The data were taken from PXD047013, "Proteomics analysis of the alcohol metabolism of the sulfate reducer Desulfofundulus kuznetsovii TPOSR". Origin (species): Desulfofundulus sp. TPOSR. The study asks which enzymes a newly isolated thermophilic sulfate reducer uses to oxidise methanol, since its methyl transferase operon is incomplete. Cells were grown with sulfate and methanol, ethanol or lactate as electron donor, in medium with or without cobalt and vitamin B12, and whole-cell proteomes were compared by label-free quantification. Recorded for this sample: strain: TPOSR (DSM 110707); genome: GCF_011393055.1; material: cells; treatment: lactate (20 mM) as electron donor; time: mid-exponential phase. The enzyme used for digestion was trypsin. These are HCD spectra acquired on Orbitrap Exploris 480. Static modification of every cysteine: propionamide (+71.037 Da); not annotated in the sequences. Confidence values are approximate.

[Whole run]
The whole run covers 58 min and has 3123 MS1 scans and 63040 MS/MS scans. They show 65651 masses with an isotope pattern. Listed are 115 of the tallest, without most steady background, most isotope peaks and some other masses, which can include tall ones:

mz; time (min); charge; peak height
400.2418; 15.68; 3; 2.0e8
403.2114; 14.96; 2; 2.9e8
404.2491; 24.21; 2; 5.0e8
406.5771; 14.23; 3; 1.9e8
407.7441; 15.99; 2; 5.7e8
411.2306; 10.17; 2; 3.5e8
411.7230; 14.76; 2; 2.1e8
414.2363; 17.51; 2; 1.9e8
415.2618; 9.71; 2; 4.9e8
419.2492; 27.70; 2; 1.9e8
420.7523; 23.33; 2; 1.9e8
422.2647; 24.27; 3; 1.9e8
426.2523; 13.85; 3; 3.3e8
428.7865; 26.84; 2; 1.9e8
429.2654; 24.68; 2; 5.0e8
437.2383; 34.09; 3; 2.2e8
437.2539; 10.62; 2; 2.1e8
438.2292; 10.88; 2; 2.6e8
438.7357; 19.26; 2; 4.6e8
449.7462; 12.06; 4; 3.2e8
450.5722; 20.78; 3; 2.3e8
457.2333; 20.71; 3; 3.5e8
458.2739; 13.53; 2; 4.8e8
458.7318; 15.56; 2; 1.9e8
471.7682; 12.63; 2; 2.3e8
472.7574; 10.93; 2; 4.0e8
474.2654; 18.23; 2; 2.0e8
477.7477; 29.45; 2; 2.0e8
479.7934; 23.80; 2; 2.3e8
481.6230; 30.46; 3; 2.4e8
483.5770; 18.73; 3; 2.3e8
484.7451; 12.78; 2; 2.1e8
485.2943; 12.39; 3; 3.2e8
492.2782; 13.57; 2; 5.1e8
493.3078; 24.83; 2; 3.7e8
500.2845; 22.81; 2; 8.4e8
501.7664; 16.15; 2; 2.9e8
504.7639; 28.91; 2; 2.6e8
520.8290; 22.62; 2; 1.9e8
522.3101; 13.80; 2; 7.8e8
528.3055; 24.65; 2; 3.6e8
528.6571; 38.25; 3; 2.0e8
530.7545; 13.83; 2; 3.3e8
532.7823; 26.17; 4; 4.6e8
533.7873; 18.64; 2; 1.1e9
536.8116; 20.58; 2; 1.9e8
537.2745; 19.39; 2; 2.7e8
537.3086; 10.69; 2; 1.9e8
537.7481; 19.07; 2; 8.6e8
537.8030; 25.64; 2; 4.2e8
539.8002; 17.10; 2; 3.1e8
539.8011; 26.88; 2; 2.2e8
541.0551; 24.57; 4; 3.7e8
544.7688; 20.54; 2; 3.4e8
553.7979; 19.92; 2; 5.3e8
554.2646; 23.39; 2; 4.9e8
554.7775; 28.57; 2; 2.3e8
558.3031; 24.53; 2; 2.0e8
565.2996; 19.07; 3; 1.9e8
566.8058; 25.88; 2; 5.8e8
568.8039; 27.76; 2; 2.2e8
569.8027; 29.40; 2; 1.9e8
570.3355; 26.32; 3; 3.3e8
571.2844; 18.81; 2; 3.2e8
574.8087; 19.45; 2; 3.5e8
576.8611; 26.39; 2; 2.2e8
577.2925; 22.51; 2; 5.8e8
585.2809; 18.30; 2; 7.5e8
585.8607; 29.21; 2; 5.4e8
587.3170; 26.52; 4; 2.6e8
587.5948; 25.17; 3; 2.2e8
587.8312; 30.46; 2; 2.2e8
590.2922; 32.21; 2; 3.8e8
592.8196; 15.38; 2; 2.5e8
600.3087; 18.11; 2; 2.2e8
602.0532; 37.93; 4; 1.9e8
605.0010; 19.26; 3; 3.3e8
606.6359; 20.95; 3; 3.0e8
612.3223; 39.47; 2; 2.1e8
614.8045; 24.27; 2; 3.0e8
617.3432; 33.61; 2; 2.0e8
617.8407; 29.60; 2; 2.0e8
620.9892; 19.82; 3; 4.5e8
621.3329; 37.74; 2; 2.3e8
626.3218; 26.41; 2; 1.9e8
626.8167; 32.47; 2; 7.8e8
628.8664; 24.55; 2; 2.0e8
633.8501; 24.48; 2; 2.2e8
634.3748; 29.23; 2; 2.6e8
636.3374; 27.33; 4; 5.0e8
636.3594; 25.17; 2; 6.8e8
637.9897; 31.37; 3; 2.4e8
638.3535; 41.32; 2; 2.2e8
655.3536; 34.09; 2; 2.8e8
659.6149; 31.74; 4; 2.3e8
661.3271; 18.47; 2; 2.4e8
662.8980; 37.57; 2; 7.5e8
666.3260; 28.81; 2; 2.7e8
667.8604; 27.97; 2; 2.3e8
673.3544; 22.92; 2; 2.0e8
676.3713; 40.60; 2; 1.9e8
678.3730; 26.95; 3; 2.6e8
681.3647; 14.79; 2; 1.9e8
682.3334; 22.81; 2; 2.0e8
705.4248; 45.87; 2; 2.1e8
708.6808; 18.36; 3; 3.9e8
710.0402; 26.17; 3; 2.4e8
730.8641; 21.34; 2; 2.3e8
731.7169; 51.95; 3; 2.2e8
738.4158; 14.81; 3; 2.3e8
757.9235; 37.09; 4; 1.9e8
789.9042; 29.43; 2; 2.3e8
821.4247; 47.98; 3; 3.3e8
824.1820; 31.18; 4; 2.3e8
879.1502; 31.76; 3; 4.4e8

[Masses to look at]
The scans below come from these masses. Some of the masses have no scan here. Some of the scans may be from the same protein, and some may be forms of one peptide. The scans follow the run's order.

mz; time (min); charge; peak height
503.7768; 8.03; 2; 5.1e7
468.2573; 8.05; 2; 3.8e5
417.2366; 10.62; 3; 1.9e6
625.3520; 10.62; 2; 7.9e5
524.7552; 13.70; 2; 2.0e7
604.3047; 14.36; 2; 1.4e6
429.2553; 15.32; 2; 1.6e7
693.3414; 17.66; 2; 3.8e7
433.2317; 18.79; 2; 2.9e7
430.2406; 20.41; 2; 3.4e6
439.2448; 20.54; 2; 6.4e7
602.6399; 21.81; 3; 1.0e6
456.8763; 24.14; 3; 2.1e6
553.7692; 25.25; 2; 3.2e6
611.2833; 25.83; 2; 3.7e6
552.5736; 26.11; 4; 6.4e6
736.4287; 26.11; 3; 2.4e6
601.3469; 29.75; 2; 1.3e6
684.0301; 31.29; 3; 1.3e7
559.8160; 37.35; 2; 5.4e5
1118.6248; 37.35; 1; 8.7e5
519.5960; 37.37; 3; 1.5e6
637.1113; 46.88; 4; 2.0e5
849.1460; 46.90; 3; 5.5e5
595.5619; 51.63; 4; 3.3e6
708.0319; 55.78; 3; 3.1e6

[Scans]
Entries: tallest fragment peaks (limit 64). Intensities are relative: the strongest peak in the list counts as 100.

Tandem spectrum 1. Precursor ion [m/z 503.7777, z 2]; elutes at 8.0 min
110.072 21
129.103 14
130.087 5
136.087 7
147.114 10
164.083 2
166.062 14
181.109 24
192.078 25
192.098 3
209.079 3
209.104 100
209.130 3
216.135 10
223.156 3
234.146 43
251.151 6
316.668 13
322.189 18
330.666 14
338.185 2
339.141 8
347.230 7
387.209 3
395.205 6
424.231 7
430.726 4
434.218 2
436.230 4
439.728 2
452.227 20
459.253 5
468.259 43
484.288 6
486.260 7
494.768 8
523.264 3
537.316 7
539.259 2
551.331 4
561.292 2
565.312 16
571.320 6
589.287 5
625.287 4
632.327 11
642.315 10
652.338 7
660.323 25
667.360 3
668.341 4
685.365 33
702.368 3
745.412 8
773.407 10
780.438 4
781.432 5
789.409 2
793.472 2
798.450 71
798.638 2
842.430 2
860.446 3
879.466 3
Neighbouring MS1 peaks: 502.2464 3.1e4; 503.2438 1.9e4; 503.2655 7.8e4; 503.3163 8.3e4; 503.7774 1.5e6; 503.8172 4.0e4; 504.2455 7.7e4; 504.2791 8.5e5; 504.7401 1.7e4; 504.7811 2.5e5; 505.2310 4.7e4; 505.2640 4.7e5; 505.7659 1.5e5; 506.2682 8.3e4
Candidate peptides:
#1 AHLNSHISK (confidence 99%)
Ions assigned: imm H (110.072), y1-H2O (129.103), y1-NH3 (130.087), y1 (147.114), a2 (181.109), b2 (209.104), y2-H2O (216.135), int. HL-CO (223.156), y2 (234.146), int. HL (251.151), b3 (322.189), b6++ (330.666), int. SHI (338.185), int. NSH (339.141), y3 (347.230), b7++ (387.209), b8++ (430.726), b4 (436.230), int. HLNS (452.227), y8-H2O++ (459.253), y8++ (468.259), y4 (484.288), precursor-H2O++ (494.768), b5 (523.264), y5 (571.320), a6 (632.327), b6-H2O (642.315), b6 (660.323), y6-H2O (667.360), y6-NH3 (668.341), y6 (685.365), a7 (745.412), b7 (773.407), y7-H2O (780.438), y7-NH3 (781.432), y7 (798.450), b8-H2O (842.430), b8 (860.446)

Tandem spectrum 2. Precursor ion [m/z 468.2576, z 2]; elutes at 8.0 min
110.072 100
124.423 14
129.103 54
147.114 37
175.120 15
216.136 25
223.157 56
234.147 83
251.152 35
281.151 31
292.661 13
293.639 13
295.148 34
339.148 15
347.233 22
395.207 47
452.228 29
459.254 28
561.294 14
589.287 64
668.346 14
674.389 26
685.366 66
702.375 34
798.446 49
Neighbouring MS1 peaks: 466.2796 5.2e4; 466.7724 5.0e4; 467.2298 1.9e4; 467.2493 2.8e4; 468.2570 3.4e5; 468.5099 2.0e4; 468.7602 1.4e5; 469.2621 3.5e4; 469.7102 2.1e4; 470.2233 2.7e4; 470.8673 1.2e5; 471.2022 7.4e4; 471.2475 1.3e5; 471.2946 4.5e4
Against scan 1, the neutral mass is about 71.04 Da lighter. The two peak together, so the shorter may have broken off the longer in the ion source. Recurring here: that scan's y1, y2, y3, y6 and y7. Shifted by that mass, divided by the ion's charge: scan 1's b3 to 251.152 (b2 here), b5 to 452.228 (b4 here), b6 to 589.287 (b5 here), b6++ to 295.148 (b5++ here), b7 to 702.375 (b6 here).
Candidate peptides:
#1 HLNSHISK (confidence 99%)
Ions assigned: imm H (110.072), y1-H2O (129.103), y1 (147.114), y2-H2O (216.136), a2 (223.157), y2 (234.147), b2 (251.152), b5++ (295.148), y3 (347.233), b7++ (395.207), b4 (452.228), precursor-H2O++ (459.254), a5 (561.294), b5 (589.287), y6-NH3 (668.346), y6 (685.366), b6 (702.375), y7 (798.446)

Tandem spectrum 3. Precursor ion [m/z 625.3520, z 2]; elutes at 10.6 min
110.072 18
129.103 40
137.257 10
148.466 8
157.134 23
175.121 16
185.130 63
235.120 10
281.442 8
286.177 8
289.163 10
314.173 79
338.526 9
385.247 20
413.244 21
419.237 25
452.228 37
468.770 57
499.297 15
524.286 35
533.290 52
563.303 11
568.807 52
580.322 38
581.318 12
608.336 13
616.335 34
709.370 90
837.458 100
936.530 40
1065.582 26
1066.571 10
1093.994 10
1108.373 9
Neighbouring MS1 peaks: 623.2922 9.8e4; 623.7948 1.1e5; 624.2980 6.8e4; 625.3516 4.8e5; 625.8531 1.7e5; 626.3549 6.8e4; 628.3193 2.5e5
Candidate peptides:
#1 LAEVKEKYGGR (confidence 99%)
Ions assigned: a2 (157.134), y1 (175.121), b2 (185.130), a3 (286.177), y3 (289.163), b3 (314.173), a4 (385.247), b4 (413.244), y7++ (419.237), y4 (452.228), y8++ (468.770), y9-H2O++ (524.286), y9++ (533.290), y5-NH3 (563.303), y10++ (568.807), y5 (580.322), precursor-H2O++ (616.335), y6 (709.370), y7 (837.458), y8 (936.530), y9 (1065.582)

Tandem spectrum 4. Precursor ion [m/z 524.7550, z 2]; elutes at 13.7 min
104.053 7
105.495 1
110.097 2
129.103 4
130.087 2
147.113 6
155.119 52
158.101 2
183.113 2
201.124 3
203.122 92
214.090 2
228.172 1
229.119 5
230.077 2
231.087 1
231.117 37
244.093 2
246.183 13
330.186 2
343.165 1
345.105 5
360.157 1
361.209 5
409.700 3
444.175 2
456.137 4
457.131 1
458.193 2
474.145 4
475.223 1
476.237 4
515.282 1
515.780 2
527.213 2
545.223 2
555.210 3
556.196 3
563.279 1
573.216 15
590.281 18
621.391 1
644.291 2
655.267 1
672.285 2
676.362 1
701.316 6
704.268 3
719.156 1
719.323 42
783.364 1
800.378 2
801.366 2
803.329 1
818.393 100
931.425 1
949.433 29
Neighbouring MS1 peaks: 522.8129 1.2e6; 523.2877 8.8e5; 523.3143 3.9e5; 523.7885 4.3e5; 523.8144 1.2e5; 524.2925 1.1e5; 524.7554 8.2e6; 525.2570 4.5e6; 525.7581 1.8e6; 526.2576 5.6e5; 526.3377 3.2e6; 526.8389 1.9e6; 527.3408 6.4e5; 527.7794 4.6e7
Candidate peptides:
#1 VMVENDDVK (confidence 99%)
Ions assigned: imm M (104.053), y1-H2O (129.103), y1-NH3 (130.087), y1 (147.113), int. VE-CO (201.124), a2 (203.122), y2-H2O (228.172), int. VE (229.119), int. ND (230.077), b2 (231.117), int. EN (244.093), y2 (246.183), b3 (330.186), int. VEN (343.165), int. NDD (345.105), int. MVE (360.157), y3 (361.209), y7++ (409.700), int. NDDV (444.175), int. VEND (458.193), y8++ (475.223), y4 (476.237), y5 (590.281), y6-H2O (701.316), y6 (719.323), y7-H2O (800.378), y7-NH3 (801.366), b7 (803.329), y7 (818.393), y8-H2O (931.425), y8 (949.433)

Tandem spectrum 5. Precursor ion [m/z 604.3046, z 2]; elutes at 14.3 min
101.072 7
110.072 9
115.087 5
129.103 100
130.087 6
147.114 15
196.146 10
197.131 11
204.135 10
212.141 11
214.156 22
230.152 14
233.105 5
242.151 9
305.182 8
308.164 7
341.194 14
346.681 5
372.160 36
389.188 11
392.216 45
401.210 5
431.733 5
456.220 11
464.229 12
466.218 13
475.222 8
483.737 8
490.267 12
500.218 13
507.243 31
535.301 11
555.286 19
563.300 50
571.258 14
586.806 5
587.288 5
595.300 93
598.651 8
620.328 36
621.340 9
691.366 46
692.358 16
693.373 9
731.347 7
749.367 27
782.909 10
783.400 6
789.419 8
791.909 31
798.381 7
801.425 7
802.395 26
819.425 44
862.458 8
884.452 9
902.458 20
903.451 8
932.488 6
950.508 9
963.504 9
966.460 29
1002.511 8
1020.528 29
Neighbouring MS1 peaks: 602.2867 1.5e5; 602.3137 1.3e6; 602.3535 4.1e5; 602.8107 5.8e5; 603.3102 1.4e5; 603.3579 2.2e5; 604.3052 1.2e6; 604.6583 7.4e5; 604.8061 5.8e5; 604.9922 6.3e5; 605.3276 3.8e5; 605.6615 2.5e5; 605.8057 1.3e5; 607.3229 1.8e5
Candidate peptides:
#1 QLM(+15.99)QALDSGTK (confidence 99%)
Ions assigned: a1 (101.072), y1-H2O (129.103), y1-NH3 (130.087), y1 (147.114), a2 (214.156), y2-H2O (230.152), b2 (242.151), y3 (305.182), b3-NH3 (372.160), b3 (389.188), y4 (392.216), y8-H2O++ (401.210), y9-NH3++ (475.222), y9++ (483.737), b4-NH3 (500.218), y5 (507.243), b5-NH3 (571.258), precursor-H2O++ (595.300), y6 (620.328), y7 (691.366), b7-H2O (798.381), y8-NH3 (802.395), y8 (819.425), y9-CH4SO (902.458), y9 (966.460)

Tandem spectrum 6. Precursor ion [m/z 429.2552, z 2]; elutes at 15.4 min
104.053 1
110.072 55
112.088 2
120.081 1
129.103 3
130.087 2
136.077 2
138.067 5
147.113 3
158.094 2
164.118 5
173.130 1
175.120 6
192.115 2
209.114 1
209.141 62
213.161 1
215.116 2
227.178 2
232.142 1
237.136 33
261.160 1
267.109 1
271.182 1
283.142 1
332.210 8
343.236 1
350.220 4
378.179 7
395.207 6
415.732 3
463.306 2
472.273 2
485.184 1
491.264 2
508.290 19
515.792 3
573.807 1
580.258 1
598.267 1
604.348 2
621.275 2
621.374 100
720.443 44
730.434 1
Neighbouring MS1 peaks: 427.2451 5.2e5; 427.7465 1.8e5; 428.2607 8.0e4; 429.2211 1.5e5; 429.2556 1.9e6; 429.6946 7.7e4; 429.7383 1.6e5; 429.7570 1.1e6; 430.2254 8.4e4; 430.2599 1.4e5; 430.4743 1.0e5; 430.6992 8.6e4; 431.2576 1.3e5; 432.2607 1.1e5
Candidate peptides:
#1 HVILYGR (confidence 99%)
Ions assigned: imm H (110.072), imm R-NH3 (112.088), imm Y (136.077), y1-NH3 (158.094), y1 (175.120), a2 (209.141), int. VI (213.161), y2-NH3 (215.116), int. IL (227.178), y2 (232.142), b2 (237.136), b3-H2O (332.210), b3 (350.220), y3-NH3 (378.179), y3 (395.207), b4 (463.306), y4-NH3 (491.264), y4 (508.290), y5-NH3 (604.348), y5 (621.374), y6 (720.443)

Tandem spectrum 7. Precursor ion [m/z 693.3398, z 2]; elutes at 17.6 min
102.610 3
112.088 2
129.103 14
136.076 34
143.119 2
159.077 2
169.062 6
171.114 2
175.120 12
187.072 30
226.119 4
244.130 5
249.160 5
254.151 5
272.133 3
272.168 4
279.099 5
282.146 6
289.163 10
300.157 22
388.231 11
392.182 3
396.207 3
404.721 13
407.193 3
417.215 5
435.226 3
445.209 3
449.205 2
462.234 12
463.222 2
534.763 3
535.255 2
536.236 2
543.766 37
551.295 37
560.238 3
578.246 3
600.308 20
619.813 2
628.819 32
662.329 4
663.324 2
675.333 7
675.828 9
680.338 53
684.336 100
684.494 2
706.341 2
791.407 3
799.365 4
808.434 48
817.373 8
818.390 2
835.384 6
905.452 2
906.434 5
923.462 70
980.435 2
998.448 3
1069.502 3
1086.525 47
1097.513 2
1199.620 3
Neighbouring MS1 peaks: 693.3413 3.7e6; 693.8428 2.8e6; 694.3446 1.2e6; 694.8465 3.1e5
Candidate peptides:
#1 EGLYDKEYVNR (confidence 99%)
Ions assigned: imm R-NH3 (112.088), imm Y (136.076), int. GL-CO (143.119), a2 (159.077), b2-H2O (169.062), int. GL (171.114), y1 (175.120), b2 (187.072), int. DK (244.130), y2-NH3 (272.133), int. YD (279.099), b3-H2O (282.146), y2 (289.163), b3 (300.157), y3 (388.231), int. LYD (392.182), y6-NH3++ (396.207), y6++ (404.721), int. YDK (407.193), a4 (435.226), b4-H2O (445.209), int. GLYD (449.205), y7++ (462.234), b4 (463.222), y8-H2O++ (534.763), y8-NH3++ (535.255), int. YDKE (536.236), y8++ (543.766), y4 (551.295), b5-H2O (560.238), b5 (578.246), y9++ (600.308), y10-H2O++ (619.813), y10++ (628.819), y5-H2O (662.329), y5 (680.338), precursor-H2O++ (684.336), b6 (706.341), y6-NH3 (791.407), y6 (808.434), b7-H2O (817.373), b7 (835.384), y7-H2O (905.452), y7-NH3 (906.434), y7 (923.462), b8-H2O (980.435), b8 (998.448), y8-NH3 (1069.502), y8 (1086.525), b9 (1097.513), y9 (1199.620)

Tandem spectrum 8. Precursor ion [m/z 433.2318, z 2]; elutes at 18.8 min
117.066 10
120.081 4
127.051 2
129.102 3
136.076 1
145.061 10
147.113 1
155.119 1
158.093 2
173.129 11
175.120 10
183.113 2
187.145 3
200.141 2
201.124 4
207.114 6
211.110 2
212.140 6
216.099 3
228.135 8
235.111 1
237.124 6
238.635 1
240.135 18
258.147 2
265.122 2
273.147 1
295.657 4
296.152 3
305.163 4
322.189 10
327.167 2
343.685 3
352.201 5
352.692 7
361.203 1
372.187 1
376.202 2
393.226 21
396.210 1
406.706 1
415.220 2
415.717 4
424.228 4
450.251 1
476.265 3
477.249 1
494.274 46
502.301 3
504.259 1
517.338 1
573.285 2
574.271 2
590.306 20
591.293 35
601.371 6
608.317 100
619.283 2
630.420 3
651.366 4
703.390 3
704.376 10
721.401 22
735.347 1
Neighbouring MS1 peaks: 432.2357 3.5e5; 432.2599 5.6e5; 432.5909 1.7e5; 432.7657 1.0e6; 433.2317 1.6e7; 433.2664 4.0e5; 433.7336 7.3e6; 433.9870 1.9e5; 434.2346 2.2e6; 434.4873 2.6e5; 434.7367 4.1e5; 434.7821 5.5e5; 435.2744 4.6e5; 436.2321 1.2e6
Candidate peptides:
#1 GSLNTAFR (confidence 99%)
Ions assigned: a2 (117.066), imm F (120.081), b2-H2O (127.051), b2 (145.061), y1-NH3 (158.093), int. SL-CO (173.129), y1 (175.120), int. SL-H2O (183.113), int. LN-CO (200.141), int. SL (201.124), int. NT (216.099), int. LN (228.135), y4-H2O++ (238.635), b3-H2O (240.135), b3 (258.147), y5-H2O++ (295.657), y5-NH3++ (296.152), y2-NH3 (305.163), y2 (322.189), y6-H2O++ (352.201), y6-NH3++ (352.692), y6++ (361.203), b4 (372.187), y3-NH3 (376.202), y3 (393.226), y7-NH3++ (396.210), precursor-H2O++ (424.228), y4-H2O (476.265), y4-NH3 (477.249), y4 (494.274), y5-H2O (590.306), y5-NH3 (591.293), y5 (608.317), y6-H2O (703.390), y6-NH3 (704.376), y6 (721.401)

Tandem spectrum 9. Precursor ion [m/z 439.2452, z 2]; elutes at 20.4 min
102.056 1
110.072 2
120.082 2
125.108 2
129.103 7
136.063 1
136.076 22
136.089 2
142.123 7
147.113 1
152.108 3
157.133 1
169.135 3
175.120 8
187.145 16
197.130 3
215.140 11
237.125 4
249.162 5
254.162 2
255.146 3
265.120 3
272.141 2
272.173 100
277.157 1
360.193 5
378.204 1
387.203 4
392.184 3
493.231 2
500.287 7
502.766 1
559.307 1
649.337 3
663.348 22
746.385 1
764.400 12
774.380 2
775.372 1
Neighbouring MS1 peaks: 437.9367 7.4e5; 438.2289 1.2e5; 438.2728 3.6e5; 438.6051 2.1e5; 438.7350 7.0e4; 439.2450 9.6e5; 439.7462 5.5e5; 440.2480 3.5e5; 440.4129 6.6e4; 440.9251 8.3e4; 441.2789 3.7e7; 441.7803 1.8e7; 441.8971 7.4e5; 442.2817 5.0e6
Candidate peptides:
#1 LTYIDPR (confidence 99%)
Ions assigned: imm Y (136.076), y1 (175.120), a2 (187.145), b2-H2O (197.130), b2 (215.140), int. TY-CO (237.125), int. YI-CO (249.162), y2-H2O (254.162), y2-NH3 (255.146), int. TY (265.120), y2 (272.173), int. YI (277.157), b3-H2O (360.193), b3 (378.204), y3 (387.203), int. YID (392.184), int. TYID (493.231), y4 (500.287), y5 (663.348), y6-H2O (746.385), y6 (764.400)

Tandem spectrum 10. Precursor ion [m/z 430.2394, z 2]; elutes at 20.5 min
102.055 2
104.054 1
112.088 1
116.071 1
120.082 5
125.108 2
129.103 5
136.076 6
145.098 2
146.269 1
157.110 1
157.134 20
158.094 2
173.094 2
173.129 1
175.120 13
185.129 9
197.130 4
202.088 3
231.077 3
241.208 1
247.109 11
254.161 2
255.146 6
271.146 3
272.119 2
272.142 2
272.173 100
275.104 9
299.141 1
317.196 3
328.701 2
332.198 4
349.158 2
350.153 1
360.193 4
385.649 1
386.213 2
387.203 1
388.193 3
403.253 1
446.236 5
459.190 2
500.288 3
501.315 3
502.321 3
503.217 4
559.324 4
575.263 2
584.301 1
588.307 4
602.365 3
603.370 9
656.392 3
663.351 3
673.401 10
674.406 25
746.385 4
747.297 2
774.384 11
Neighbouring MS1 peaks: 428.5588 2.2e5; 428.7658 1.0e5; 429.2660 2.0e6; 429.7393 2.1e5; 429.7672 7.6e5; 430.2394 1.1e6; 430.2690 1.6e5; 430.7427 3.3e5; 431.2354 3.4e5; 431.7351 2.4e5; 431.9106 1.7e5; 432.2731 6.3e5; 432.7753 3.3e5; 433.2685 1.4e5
Compared with scan 9, this peptide measures about 18.01 Da lighter. Shared peaks include that scan's y1, y2, y3, y4 and y5. Moved by the same mass: that scan's b2 to 197.130, b3 to 360.193, y6 to 746.385.
Candidate peptides:
#1 LT(-18.01)YIDPR (confidence 90%)
Ions assigned: imm R-NH3 (112.088), imm Y (136.076), y1-H2O (157.110), y1-NH3 (158.094), y1 (175.120), b2 (197.130), int. T(-18.01)Y (247.109), y2-H2O (254.161), y2-NH3 (255.146), y2 (272.173), a3 (332.198), b3 (360.193), y3 (387.203), y4 (500.288), b5 (588.307), y5 (663.351), y6 (746.385)

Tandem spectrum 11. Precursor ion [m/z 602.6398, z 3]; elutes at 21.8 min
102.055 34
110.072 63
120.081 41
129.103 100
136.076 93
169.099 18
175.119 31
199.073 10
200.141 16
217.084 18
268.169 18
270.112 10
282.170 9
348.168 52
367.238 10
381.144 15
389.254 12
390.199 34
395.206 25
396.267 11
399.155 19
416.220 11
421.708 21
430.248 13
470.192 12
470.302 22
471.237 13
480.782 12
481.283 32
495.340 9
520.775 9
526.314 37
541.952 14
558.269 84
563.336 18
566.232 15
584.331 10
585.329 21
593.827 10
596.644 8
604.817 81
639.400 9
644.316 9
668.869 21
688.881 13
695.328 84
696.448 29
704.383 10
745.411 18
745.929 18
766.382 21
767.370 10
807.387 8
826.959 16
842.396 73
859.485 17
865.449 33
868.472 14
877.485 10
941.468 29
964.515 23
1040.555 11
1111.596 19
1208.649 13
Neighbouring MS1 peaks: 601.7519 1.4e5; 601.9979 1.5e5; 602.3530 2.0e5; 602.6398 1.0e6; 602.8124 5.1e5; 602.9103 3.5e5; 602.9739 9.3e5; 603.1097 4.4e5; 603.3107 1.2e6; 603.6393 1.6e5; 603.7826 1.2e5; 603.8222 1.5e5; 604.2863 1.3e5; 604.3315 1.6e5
Candidate peptides:
#1 EASE(-18.01)AKPAVVFHYGYR (confidence 35%)
#2 EAS(-18.01)EAKPAVVFHYGYR (confidence 30%)
#3 E(-18.01)ASEAKPAVVFHYGYR (confidence 25%)
Same sequence; the site is what is uncertain.
Ions assigned (best match): a1 (102.055), imm H (110.072), imm F (120.081), imm Y (136.076), int. PA (169.099), y1 (175.119), int. SE(-18.01) (199.073), int. AK (200.141), int. PAV (268.169), b3-H2O (270.112), b7++ (348.168), int. PAVV (367.238), b4-H2O (381.144), y3 (395.206), b4 (399.155), y6++ (421.708), b5 (470.192), y7++ (471.237), y8++ (520.775), y4 (558.269), precursor-H2O+++ (596.644), y10++ (604.817), y11++ (668.869), b7 (695.328), y12++ (704.383), b8 (766.382), b15-H2O++ (807.387), y6 (842.396), b9 (865.449), y7 (941.468), b10 (964.515), y8 (1040.555), b11 (1111.596), y10 (1208.649)

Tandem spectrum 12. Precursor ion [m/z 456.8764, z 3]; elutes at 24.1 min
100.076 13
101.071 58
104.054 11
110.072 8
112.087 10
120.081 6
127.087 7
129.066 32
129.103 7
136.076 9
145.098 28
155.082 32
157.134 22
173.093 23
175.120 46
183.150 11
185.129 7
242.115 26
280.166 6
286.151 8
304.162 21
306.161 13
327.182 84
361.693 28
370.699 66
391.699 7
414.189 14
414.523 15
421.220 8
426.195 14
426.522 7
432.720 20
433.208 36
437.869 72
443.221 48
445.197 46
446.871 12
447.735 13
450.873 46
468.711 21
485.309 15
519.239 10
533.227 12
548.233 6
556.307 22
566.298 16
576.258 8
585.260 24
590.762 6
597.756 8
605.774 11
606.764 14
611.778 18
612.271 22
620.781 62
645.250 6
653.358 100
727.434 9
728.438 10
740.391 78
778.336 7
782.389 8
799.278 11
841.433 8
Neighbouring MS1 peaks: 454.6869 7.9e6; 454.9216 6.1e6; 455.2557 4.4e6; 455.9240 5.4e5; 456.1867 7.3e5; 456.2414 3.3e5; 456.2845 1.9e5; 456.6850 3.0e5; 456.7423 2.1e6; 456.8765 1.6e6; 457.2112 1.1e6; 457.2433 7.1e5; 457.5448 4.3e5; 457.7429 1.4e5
Candidate peptides:
#1 GAAGVSLLNDEER plus a calcium ion in place of two protons (+37.947 Da), site not determined (confidence 90%)
Ions assigned: a2 (101.071), imm R-NH3 (112.087), b2 (129.066), y1 (175.120), y2-H2O (286.151), y2 (304.162), y11+++ (414.189), y11+++ iso1 (414.523), y3 (433.208), y12+++ (437.869), b6 (443.221), precursor-H2O+++ (450.873), y9-NH3++ (548.233), b7 (556.307), y10-H2O++ (576.258), y10++ (585.260), y11-H2O++ (611.778), y11-NH3++ (612.271), y11++ (620.781)

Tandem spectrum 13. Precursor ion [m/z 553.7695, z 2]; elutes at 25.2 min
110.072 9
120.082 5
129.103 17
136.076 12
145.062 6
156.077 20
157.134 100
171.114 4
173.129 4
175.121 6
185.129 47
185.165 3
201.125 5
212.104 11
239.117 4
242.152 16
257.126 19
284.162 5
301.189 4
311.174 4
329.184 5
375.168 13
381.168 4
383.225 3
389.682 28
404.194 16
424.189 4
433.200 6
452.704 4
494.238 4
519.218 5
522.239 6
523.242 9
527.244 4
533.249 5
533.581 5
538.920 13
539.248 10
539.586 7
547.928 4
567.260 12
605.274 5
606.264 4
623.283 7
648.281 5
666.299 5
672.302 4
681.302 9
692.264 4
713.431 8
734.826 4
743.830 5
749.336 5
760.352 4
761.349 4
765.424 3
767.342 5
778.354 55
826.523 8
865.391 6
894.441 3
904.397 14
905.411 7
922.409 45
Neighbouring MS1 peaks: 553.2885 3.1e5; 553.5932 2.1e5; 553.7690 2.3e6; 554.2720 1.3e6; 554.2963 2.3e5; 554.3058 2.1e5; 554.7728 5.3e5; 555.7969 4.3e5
Candidate peptides:
#1 ALGSPNYFTH (confidence 99%)
Ions assigned: imm H (110.072), imm F (120.082), imm Y (136.076), int. GS (145.062), y1 (156.077), a2 (157.134), int. LG (171.114), b2 (185.129), int. PN (212.104), y2-H2O (239.117), b3 (242.152), y2 (257.126), a4 (301.189), b4-H2O (311.174), b4 (329.184), int. PNY (375.168), y6-NH3++ (381.168), y6++ (389.682), y3 (404.194), y7-H2O++ (424.189), y7++ (433.200), y8-H2O++ (452.704), int. PNYF (522.239), y4 (567.260), int. PNYFT (623.283), y5 (681.302), y6-H2O (760.352), y6 (778.354), y7 (865.391), y8-H2O (904.397), y8 (922.409)

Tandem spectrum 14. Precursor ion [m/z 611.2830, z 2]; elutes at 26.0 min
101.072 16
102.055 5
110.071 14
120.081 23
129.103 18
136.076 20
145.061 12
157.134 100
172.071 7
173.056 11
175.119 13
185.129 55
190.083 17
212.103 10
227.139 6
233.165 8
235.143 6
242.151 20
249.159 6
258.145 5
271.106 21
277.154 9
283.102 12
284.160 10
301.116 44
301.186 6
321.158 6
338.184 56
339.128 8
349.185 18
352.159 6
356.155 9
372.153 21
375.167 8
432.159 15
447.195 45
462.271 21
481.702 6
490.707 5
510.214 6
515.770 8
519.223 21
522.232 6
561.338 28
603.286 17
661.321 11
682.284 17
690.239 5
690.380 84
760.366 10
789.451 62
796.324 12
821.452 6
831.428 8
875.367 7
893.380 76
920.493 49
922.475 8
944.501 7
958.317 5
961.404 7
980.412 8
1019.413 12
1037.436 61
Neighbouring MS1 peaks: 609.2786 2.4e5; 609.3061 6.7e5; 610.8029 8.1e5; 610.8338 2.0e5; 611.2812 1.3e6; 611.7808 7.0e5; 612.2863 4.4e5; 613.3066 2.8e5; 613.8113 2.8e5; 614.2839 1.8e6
Compared with scan 13, the neutral mass is about 115.03 Da heavier. Recurring here: that scan's b2 and b3. Moved by the same mass: that scan's y1 to 271.106 (y2 here), y2 to 372.153 (y3 here), y3 to 519.223 (y4 here), y4 to 682.284 (y5 here), y5 to 796.324 (y6 here).
Candidate peptides:
#1 ALGSPNYFTHD (confidence 99%)
Ions assigned: imm H (110.071), imm F (120.081), imm Y (136.076), int. GS (145.061), a2 (157.134), b2 (185.129), int. PN (212.103), b3 (242.151), int. LGS (258.145), y2 (271.106), int. GSPN (356.155), y3 (372.153), int. PNY (375.167), y7++ (447.195), y8-H2O++ (481.702), y8++ (490.707), y9-H2O++ (510.214), y4 (519.223), y5 (682.284), y6 (796.324), y7-H2O (875.367), y7 (893.380), y8 (980.412), y9-H2O (1019.413), y9 (1037.436)

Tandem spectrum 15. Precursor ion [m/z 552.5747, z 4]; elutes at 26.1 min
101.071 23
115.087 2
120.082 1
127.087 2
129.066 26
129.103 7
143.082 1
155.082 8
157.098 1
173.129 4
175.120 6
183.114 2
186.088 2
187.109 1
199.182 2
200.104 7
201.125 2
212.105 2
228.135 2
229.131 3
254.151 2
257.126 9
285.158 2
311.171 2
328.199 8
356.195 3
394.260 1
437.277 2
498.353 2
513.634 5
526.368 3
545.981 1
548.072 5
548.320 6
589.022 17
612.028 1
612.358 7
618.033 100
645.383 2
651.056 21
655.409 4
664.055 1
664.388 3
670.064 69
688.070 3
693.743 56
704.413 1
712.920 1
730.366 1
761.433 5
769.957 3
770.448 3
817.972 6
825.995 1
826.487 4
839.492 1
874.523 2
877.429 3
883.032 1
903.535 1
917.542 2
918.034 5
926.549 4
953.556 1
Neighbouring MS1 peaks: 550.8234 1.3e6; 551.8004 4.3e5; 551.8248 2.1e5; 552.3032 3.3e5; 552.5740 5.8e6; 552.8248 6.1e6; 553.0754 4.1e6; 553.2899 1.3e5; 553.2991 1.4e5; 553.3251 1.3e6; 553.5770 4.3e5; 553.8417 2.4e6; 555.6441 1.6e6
Relative to scan 12, this peptide measures about 838.66 Da heavier. Shared peaks include scan 12's b2 and y1. Shifted by that mass, divided by the ion's charge: scan 12's y11+++ to 693.743 (y18+++ here).
Candidate peptides:
#1 GAAGVSLLNDEERLKRPLIR (confidence 99%)
Ions assigned: a2 (101.071), int. AA-CO (115.087), b2 (129.066), int. GV-CO (129.103), int. AA (143.082), int. GV (157.098), int. SL-CO (173.129), y1 (175.120), int. SL-H2O (183.114), int. VS (187.109), b3 (200.104), int. SL (201.125), int. LN (228.135), a4 (229.131), b4 (257.126), a5 (328.199), b5 (356.195), y9+++ (394.260), y10+++ (437.277), y12+++ (513.634), y8++ (526.368), precursor-H2O++++ (548.072), precursor-NH3++++ (548.320), y14+++ (589.022), y15+++ (618.033), y16+++ (651.056), y10++ (655.409), y17+++ (670.064), y18+++ (693.743), y11-NH3++ (704.413), y11++ (712.920), y12-NH3++ (761.433), y13-NH3++ (817.972), y13++ (826.487), y14-NH3++ (874.523), y14++ (883.032), y15-H2O++ (917.542), y15-NH3++ (918.034), y15++ (926.549)

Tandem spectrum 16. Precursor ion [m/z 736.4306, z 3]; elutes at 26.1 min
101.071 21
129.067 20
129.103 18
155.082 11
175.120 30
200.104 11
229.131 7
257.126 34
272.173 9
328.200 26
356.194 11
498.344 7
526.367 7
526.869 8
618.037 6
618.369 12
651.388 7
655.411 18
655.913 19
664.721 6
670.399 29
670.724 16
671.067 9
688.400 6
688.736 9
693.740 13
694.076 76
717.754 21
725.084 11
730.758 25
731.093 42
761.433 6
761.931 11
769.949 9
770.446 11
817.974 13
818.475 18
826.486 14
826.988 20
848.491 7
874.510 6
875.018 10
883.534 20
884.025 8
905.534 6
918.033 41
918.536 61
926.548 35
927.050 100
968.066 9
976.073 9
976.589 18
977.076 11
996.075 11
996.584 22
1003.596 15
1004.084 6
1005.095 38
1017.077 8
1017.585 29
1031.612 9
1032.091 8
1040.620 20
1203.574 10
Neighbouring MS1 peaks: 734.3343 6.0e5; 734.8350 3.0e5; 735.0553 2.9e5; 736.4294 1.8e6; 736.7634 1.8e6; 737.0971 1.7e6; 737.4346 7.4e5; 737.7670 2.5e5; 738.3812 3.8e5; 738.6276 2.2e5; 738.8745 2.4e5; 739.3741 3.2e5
Same neutral mass as scan 15, in a different charge state and at about the same time. Shared peaks include scan 15's b4, b5, y1, y8++, y10++, y13++, y15++ and y18+++.
Candidate peptides:
#1 GAAGVSLLNDEERLKRPLIR (confidence 99%)
Ions assigned: a2 (101.071), b2 (129.067), y1 (175.120), b3 (200.104), a4 (229.131), b4 (257.126), a5 (328.200), b5 (356.194), y4 (498.344), y8++ (526.367), y8++ iso1 (526.869), b8-H2O (651.388), y10++ (655.411), y10++ iso1 (655.913), y18+++ (693.740), precursor-NH3+++ (730.758), precursor-NH3+++ iso1 (731.093), y12-NH3++ (761.433), y12-NH3++ iso1 (761.931), y12++ (769.949), y12++ iso1 (770.446), y13-NH3++ (817.974), y13-NH3++ iso1 (818.475), y13++ (826.486), y13++ iso1 (826.988), y14-NH3++ (874.510), y14-NH3++ iso1 (875.018), y15-NH3++ (918.033), y15-NH3++ iso1 (918.536), y15++ (926.548), y16++ (976.073), y17-NH3++ (996.075), y17-NH3++ iso1 (996.584), b19++ (1017.077)

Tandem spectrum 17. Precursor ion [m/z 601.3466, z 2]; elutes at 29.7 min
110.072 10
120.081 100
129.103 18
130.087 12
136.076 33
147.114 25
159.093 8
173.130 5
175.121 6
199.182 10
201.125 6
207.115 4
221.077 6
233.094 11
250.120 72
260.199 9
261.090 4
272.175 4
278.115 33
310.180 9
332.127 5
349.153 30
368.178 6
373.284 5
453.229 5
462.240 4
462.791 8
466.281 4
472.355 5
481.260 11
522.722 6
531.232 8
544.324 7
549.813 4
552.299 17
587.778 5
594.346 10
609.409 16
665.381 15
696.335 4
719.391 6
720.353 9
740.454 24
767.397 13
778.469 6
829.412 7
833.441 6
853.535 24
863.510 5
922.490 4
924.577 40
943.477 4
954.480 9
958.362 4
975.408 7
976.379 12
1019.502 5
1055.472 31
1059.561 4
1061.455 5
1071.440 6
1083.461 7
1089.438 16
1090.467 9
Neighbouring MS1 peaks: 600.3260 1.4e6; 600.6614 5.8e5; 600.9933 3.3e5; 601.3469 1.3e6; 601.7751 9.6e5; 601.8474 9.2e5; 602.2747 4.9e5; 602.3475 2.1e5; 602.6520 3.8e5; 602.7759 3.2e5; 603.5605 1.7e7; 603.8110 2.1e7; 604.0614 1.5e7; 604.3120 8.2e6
Candidate peptides:
#1 NYALMHVILK (confidence 99%)
Ions assigned: imm H (110.072), y1-H2O (129.103), y1-NH3 (130.087), imm Y (136.076), y1 (147.114), a2 (250.120), y2 (260.199), b2-NH3 (261.090), b2 (278.115), b3-NH3 (332.127), b3 (349.153), int. MHV (368.178), y3 (373.284), int. ALMH (453.229), b4 (462.240), y8++ (462.791), y4 (472.355), int. LMHV (481.260), y9++ (544.324), y5 (609.409), y6 (740.454), b7 (829.412), y7 (853.535), y8 (924.577)

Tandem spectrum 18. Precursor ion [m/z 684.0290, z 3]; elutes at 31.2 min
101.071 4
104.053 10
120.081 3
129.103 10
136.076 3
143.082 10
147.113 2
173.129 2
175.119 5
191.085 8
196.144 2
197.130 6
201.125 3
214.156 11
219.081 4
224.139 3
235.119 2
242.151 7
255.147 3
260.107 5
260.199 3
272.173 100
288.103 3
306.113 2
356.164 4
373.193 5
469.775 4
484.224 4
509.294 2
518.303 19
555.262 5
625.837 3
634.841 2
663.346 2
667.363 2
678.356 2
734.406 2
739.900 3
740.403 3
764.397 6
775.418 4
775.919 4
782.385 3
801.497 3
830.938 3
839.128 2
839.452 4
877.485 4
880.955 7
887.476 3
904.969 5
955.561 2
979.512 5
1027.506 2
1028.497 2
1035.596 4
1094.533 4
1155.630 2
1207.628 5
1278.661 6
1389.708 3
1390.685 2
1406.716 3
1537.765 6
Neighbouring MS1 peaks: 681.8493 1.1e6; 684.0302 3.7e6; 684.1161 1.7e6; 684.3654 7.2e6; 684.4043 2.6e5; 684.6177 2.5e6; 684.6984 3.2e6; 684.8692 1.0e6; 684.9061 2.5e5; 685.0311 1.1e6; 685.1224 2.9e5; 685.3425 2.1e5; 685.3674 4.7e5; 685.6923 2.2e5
Compared with scan 9, this peptide measures about 1172.59 Da heavier. Recurring here: that scan's y1, y2, y5 and y6.
Candidate peptides:
#1 QLMQALDSGTKLTYIDPR (confidence 99%)
Ions assigned: a1 (101.071), imm M (104.053), imm Y (136.076), y1 (175.119), a2 (214.156), b2-H2O (224.139), b2 (242.151), y2-NH3 (255.147), int. MQ (260.107), y2 (272.173), b3-NH3 (356.164), b3 (373.193), b4-NH3 (484.224), b5-NH3 (555.262), y11++ (625.837), b12-H2O++ (634.841), y5 (663.346), b6-H2O (667.363), precursor-NH3+++ (678.356), y13++ (739.900), y13++ iso1 (740.403), y6 (764.397), y14++ (775.418), y14++ iso1 (775.919), b7-H2O (782.385), y15-NH3++ (830.938), y15++ (839.452), y7 (877.485), b16-H2O++ (880.955), y16++ (904.969)

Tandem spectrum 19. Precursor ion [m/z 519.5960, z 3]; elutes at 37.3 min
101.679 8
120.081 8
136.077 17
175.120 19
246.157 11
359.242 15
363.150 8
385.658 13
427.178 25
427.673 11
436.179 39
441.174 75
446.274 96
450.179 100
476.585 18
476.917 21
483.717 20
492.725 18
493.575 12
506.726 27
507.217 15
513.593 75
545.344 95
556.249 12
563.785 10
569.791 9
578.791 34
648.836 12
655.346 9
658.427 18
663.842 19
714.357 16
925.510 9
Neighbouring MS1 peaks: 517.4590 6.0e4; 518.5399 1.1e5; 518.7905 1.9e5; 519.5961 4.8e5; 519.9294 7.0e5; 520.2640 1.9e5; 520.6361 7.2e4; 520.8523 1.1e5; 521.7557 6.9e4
Candidate peptides:
#1 ETGIPAYEIVSLAR + a calcium ion in place of two protons (+37.947 Da) (site open) (confidence 90%)
Ions assigned: imm Y (136.077), y1 (175.120), y2 (246.157), y3 (359.242), y4 (446.274), precursor-H2O+++ (513.593), y5 (545.344), y10++ (578.791), y6 (658.427), y12++ (663.842)

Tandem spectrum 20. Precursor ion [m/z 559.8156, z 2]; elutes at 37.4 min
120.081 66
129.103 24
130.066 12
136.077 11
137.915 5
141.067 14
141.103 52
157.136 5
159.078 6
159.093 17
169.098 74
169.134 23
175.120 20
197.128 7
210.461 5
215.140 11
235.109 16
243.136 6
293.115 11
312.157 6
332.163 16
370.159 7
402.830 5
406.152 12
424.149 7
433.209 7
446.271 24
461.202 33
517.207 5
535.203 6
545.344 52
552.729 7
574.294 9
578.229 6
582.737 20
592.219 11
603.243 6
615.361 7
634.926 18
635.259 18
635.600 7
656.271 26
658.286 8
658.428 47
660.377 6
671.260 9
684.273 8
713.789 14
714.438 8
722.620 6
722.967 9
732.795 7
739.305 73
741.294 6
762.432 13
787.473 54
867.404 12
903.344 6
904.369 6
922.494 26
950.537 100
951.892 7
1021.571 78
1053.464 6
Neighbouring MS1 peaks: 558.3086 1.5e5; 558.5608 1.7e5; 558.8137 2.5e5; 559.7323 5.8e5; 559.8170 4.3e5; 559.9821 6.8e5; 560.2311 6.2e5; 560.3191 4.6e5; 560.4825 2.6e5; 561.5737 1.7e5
Compared with scan 19, this peptide measures about 438.15 Da lighter. The two peak together, so the shorter may have broken off the longer in the ion source. Shared peaks include that scan's y1, y4, y5 and y6.
Candidate peptides:
#1 PAYEIVSLAR (confidence 99%)
Ions assigned: imm Y (136.077), a2 (141.103), b2 (169.098), y1 (175.120), int. EI-CO (215.140), int. AY (235.109), int. EI (243.136), int. YE (293.115), b3 (332.163), a4 (433.209), y4 (446.271), b4 (461.202), y5 (545.344), b5 (574.294), y6 (658.428), y7 (787.473), y8 (950.537), y9 (1021.571)

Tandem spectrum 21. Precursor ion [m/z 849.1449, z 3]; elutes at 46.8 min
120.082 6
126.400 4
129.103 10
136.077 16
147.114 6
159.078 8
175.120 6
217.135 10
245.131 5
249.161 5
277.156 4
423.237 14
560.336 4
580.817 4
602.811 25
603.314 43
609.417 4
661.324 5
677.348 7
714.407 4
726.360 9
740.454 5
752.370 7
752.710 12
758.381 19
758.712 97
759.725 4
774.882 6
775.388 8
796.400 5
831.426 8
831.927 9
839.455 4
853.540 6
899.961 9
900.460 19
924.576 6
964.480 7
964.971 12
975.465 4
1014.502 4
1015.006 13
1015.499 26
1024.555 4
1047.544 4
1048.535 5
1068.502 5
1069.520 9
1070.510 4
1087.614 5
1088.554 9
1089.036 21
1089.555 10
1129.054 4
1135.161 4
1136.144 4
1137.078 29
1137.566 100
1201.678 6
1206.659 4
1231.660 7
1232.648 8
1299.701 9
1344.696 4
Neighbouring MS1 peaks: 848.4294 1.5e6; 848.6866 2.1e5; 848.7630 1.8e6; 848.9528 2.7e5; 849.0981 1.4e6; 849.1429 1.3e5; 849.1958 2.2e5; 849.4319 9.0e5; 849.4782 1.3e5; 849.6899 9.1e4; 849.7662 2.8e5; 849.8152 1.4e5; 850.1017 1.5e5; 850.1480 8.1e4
Compared with scan 17, the neutral mass is about 1343.73 Da heavier. Shared peaks include scan 17's y1, y5, y6, y7 and y8.
Candidate peptides:
#1 YLMIRPGTDLALNYALMHVILK (confidence 90%)
Ions assigned: y1-H2O (129.103), imm Y (136.077), y1 (147.114), a2 (249.161), b2 (277.156), b10++ (580.817), y5 (609.417), y6 (740.454), y7 (853.540), y8 (924.576), b9 (1047.544), y20++ (1135.161), y10 (1201.678), b11 (1231.660)

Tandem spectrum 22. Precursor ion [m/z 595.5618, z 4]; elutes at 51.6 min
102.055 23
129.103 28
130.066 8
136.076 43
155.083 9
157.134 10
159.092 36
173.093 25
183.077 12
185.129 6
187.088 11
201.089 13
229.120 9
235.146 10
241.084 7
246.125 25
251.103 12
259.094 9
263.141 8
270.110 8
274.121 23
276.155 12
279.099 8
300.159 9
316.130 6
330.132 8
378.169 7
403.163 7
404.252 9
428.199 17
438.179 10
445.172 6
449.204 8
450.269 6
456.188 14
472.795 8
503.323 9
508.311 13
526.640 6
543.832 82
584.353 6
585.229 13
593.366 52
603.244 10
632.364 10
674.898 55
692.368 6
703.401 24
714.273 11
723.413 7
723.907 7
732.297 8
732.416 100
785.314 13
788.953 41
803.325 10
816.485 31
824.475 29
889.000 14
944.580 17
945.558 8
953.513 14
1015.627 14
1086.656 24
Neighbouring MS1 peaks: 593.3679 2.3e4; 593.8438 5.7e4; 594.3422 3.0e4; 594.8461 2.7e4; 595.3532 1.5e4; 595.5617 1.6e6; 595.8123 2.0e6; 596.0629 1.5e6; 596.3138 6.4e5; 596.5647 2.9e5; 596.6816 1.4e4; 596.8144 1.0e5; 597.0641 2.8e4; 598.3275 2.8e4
Candidate peptides:
#1 EASWEEALDYVAAKLAEVKEK (confidence 99%)
Ions assigned: a1 (102.055), y1-H2O (129.103), y2-NH3++ (130.066), imm Y (136.076), int. AL-CO (157.134), imm W (159.092), a2 (173.093), b2-H2O (183.077), int. AL (185.129), b2 (201.089), int. LD (229.120), int. YV-CO (235.146), int. EE-H2O (241.084), int. SW-CO (246.125), int. DY-CO (251.103), int. EE (259.094), int. YV (263.141), b3-H2O (270.110), int. SW (274.121), y2 (276.155), int. DY (279.099), int. ALD (300.159), int. WE (316.130), int. EEA (330.132), int. DYV (378.169), int. SWE (403.163), y3 (404.252), int. WEE (445.172), int. DYVA (449.204), y12+++ (450.269), b4-H2O (456.188), y8++ (472.795), y4 (503.323), y9++ (508.311), y10++ (543.832), b5-H2O (585.229), y11++ (593.366), b5 (603.244), y5 (632.364), y12++ (674.898), y6 (703.401), b6-H2O (714.273), y13-H2O++ (723.413), y13-NH3++ (723.907), y13++ (732.416), b7-H2O (785.314), y14++ (788.953), b7 (803.325), y7 (816.485), y15++ (824.475), y16++ (889.000), y8 (944.580), y17++ (953.513), y9 (1015.627), y10 (1086.656)

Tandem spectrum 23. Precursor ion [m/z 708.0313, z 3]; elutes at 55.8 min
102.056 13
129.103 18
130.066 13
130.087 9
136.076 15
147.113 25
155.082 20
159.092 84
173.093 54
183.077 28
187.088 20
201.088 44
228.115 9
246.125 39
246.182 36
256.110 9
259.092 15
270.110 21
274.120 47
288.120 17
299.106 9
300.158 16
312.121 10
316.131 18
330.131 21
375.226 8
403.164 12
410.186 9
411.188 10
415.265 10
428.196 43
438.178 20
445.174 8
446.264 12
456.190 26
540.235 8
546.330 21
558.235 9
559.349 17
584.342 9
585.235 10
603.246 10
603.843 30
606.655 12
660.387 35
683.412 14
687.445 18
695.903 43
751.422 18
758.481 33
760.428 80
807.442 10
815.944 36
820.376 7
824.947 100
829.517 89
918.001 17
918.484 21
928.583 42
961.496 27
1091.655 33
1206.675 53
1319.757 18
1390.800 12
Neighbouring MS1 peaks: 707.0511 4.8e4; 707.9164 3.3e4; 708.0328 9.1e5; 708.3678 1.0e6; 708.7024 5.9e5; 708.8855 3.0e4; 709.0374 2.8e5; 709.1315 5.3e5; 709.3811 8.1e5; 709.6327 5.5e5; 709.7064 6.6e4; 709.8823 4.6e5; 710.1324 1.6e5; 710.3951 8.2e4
Compared with scan 22, this peptide measures about 257.15 Da lighter. Shared peaks include scan 22's b2 and b5. Shifted by that mass: scan 22's y4 to 246.182 (y2 here), y5 to 375.226 (y3 here), y6 to 446.264 (y4 here), y7 to 559.349 (y5 here), y8 to 687.445 (y6 here).
Candidate peptides:
#1 EASWEEALDYVAAKLAEVK (confidence 99%)
Ions assigned: a1 (102.056), y1-H2O (129.103), y1-NH3 (130.087), imm Y (136.076), y1 (147.113), imm W (159.092), a2 (173.093), b2-H2O (183.077), b2 (201.088), int. SW-CO (246.125), y2 (246.182), int. SW-H2O (256.110), int. EE (259.092), b3-H2O (270.110), int. SW (274.120), b3 (288.120), int. ALD (300.158), int. EEA-H2O (312.121), int. WE (316.131), int. EEA (330.131), y3 (375.226), int. SWE (403.164), y8++ (415.265), int. WEE (445.174), y4 (446.264), b4-H2O (456.190), y10++ (546.330), y5 (559.349), b5-H2O (585.235), b5 (603.246), y11++ (603.843), y12++ (660.387), y6 (687.445), y13++ (695.903), y14-H2O++ (751.422), y7 (758.481), y14++ (760.428), y15-H2O++ (815.944), y15++ (824.947), y8 (829.517), y9 (928.583), y17++ (961.496), y10 (1091.655), y11 (1206.675), y12 (1319.757), y13 (1390.800)

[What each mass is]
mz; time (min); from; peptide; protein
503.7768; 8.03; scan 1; AHLNSHISK; Thiosulfate reductase / polysulfide reductase chain A (A0A1M6AHT1)
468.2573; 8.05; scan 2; HLNSHISK; Thiosulfate reductase / polysulfide reductase chain A (A0A1M6AHT1)
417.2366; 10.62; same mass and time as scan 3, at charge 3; LAEVKEKYGGR; Thiosulfate reductase / polysulfide reductase chain A (A0A1M6AHT1)
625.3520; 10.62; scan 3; LAEVKEKYGGR; Thiosulfate reductase / polysulfide reductase chain A (A0A1M6AHT1)
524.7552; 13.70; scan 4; VMVENDDVK; Thiosulfate reductase / polysulfide reductase chain A (A0A1M6AHT1)
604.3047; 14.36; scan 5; QLM(+15.99)QALDSGTK; Thiosulfate reductase / polysulfide reductase chain A (A0A1M6AHT1)
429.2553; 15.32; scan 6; HVILYGR; Thiosulfate reductase / polysulfide reductase chain A (A0A1M6AHT1)
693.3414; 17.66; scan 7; EGLYDKEYVNR; Thiosulfate reductase / polysulfide reductase chain A (A0A1M6AHT1)
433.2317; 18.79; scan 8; GSLNTAFR; Thiosulfate reductase / polysulfide reductase chain A (A0A1M6AHT1)
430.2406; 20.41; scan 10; LT(-18.01)YIDPR; Thiosulfate reductase / polysulfide reductase chain A (A0A1M6AHT1)
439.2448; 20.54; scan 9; LTYIDPR; Thiosulfate reductase / polysulfide reductase chain A (A0A1M6AHT1)
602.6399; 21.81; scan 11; EASE(-18.01)AKPAVVFHYGYR (site uncertain); Thiosulfate reductase / polysulfide reductase chain A (A0A1M6AHT1)
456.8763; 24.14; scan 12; GAAGVSLLNDEER with a calcium ion in place of two protons (+37.947 Da); the site is not settled; Thiosulfate reductase / polysulfide reductase chain A (A0A1M6AHT1)
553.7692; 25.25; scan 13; ALGSPNYFTH; Thiosulfate reductase / polysulfide reductase chain A (A0A1M6AHT1)
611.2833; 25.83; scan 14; ALGSPNYFTHD; Thiosulfate reductase / polysulfide reductase chain A (A0A1M6AHT1)
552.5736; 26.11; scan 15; GAAGVSLLNDEERLKRPLIR; Thiosulfate reductase / polysulfide reductase chain A (A0A1M6AHT1)
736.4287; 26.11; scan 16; GAAGVSLLNDEERLKRPLIR; Thiosulfate reductase / polysulfide reductase chain A (A0A1M6AHT1)
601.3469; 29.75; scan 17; NYALMHVILK; Thiosulfate reductase / polysulfide reductase chain A (A0A1M6AHT1)
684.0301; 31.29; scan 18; QLMQALDSGTKLTYIDPR; Thiosulfate reductase / polysulfide reductase chain A (A0A1M6AHT1)
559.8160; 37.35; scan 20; PAYEIVSLAR; Thiosulfate reductase / polysulfide reductase chain A (A0A1M6AHT1)
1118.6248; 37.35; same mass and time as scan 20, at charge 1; PAYEIVSLAR; Thiosulfate reductase / polysulfide reductase chain A (A0A1M6AHT1)
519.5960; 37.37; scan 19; ETGIPAYEIVSLAR and a calcium ion in place of two protons (+37.947 Da), position not fixed by the fragments; Thiosulfate reductase / polysulfide reductase chain A (A0A1M6AHT1)
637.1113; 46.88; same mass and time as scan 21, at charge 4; YLMIRPGTDLALNYALMHVILK; Thiosulfate reductase / polysulfide reductase chain A (A0A1M6AHT1)
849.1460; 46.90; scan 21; YLMIRPGTDLALNYALMHVILK; Thiosulfate reductase / polysulfide reductase chain A (A0A1M6AHT1)
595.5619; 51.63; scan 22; EASWEEALDYVAAKLAEVKEK; Thiosulfate reductase / polysulfide reductase chain A (A0A1M6AHT1)
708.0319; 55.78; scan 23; EASWEEALDYVAAKLAEVK; Thiosulfate reductase / polysulfide reductase chain A (A0A1M6AHT1)

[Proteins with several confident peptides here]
- Scans 1, 2, 3, 4, 5, 6, 7, 8, 9, 10, 11, 12, 13, 14, 15, 16, 17, 18, 19, 20, 21, 22 and 23: 21 peptides of Thiosulfate reductase / polysulfide reductase chain A (SAMN02745219_00144, A0A1M6AHT1, Desulfofundulus thermosubterraneus). These scans cover residues 19-27, 46-65, 76-100, 108-116, 121-131, 136-143, 162-168, 181-198, 209-241 and 264-293 of its 694 residues.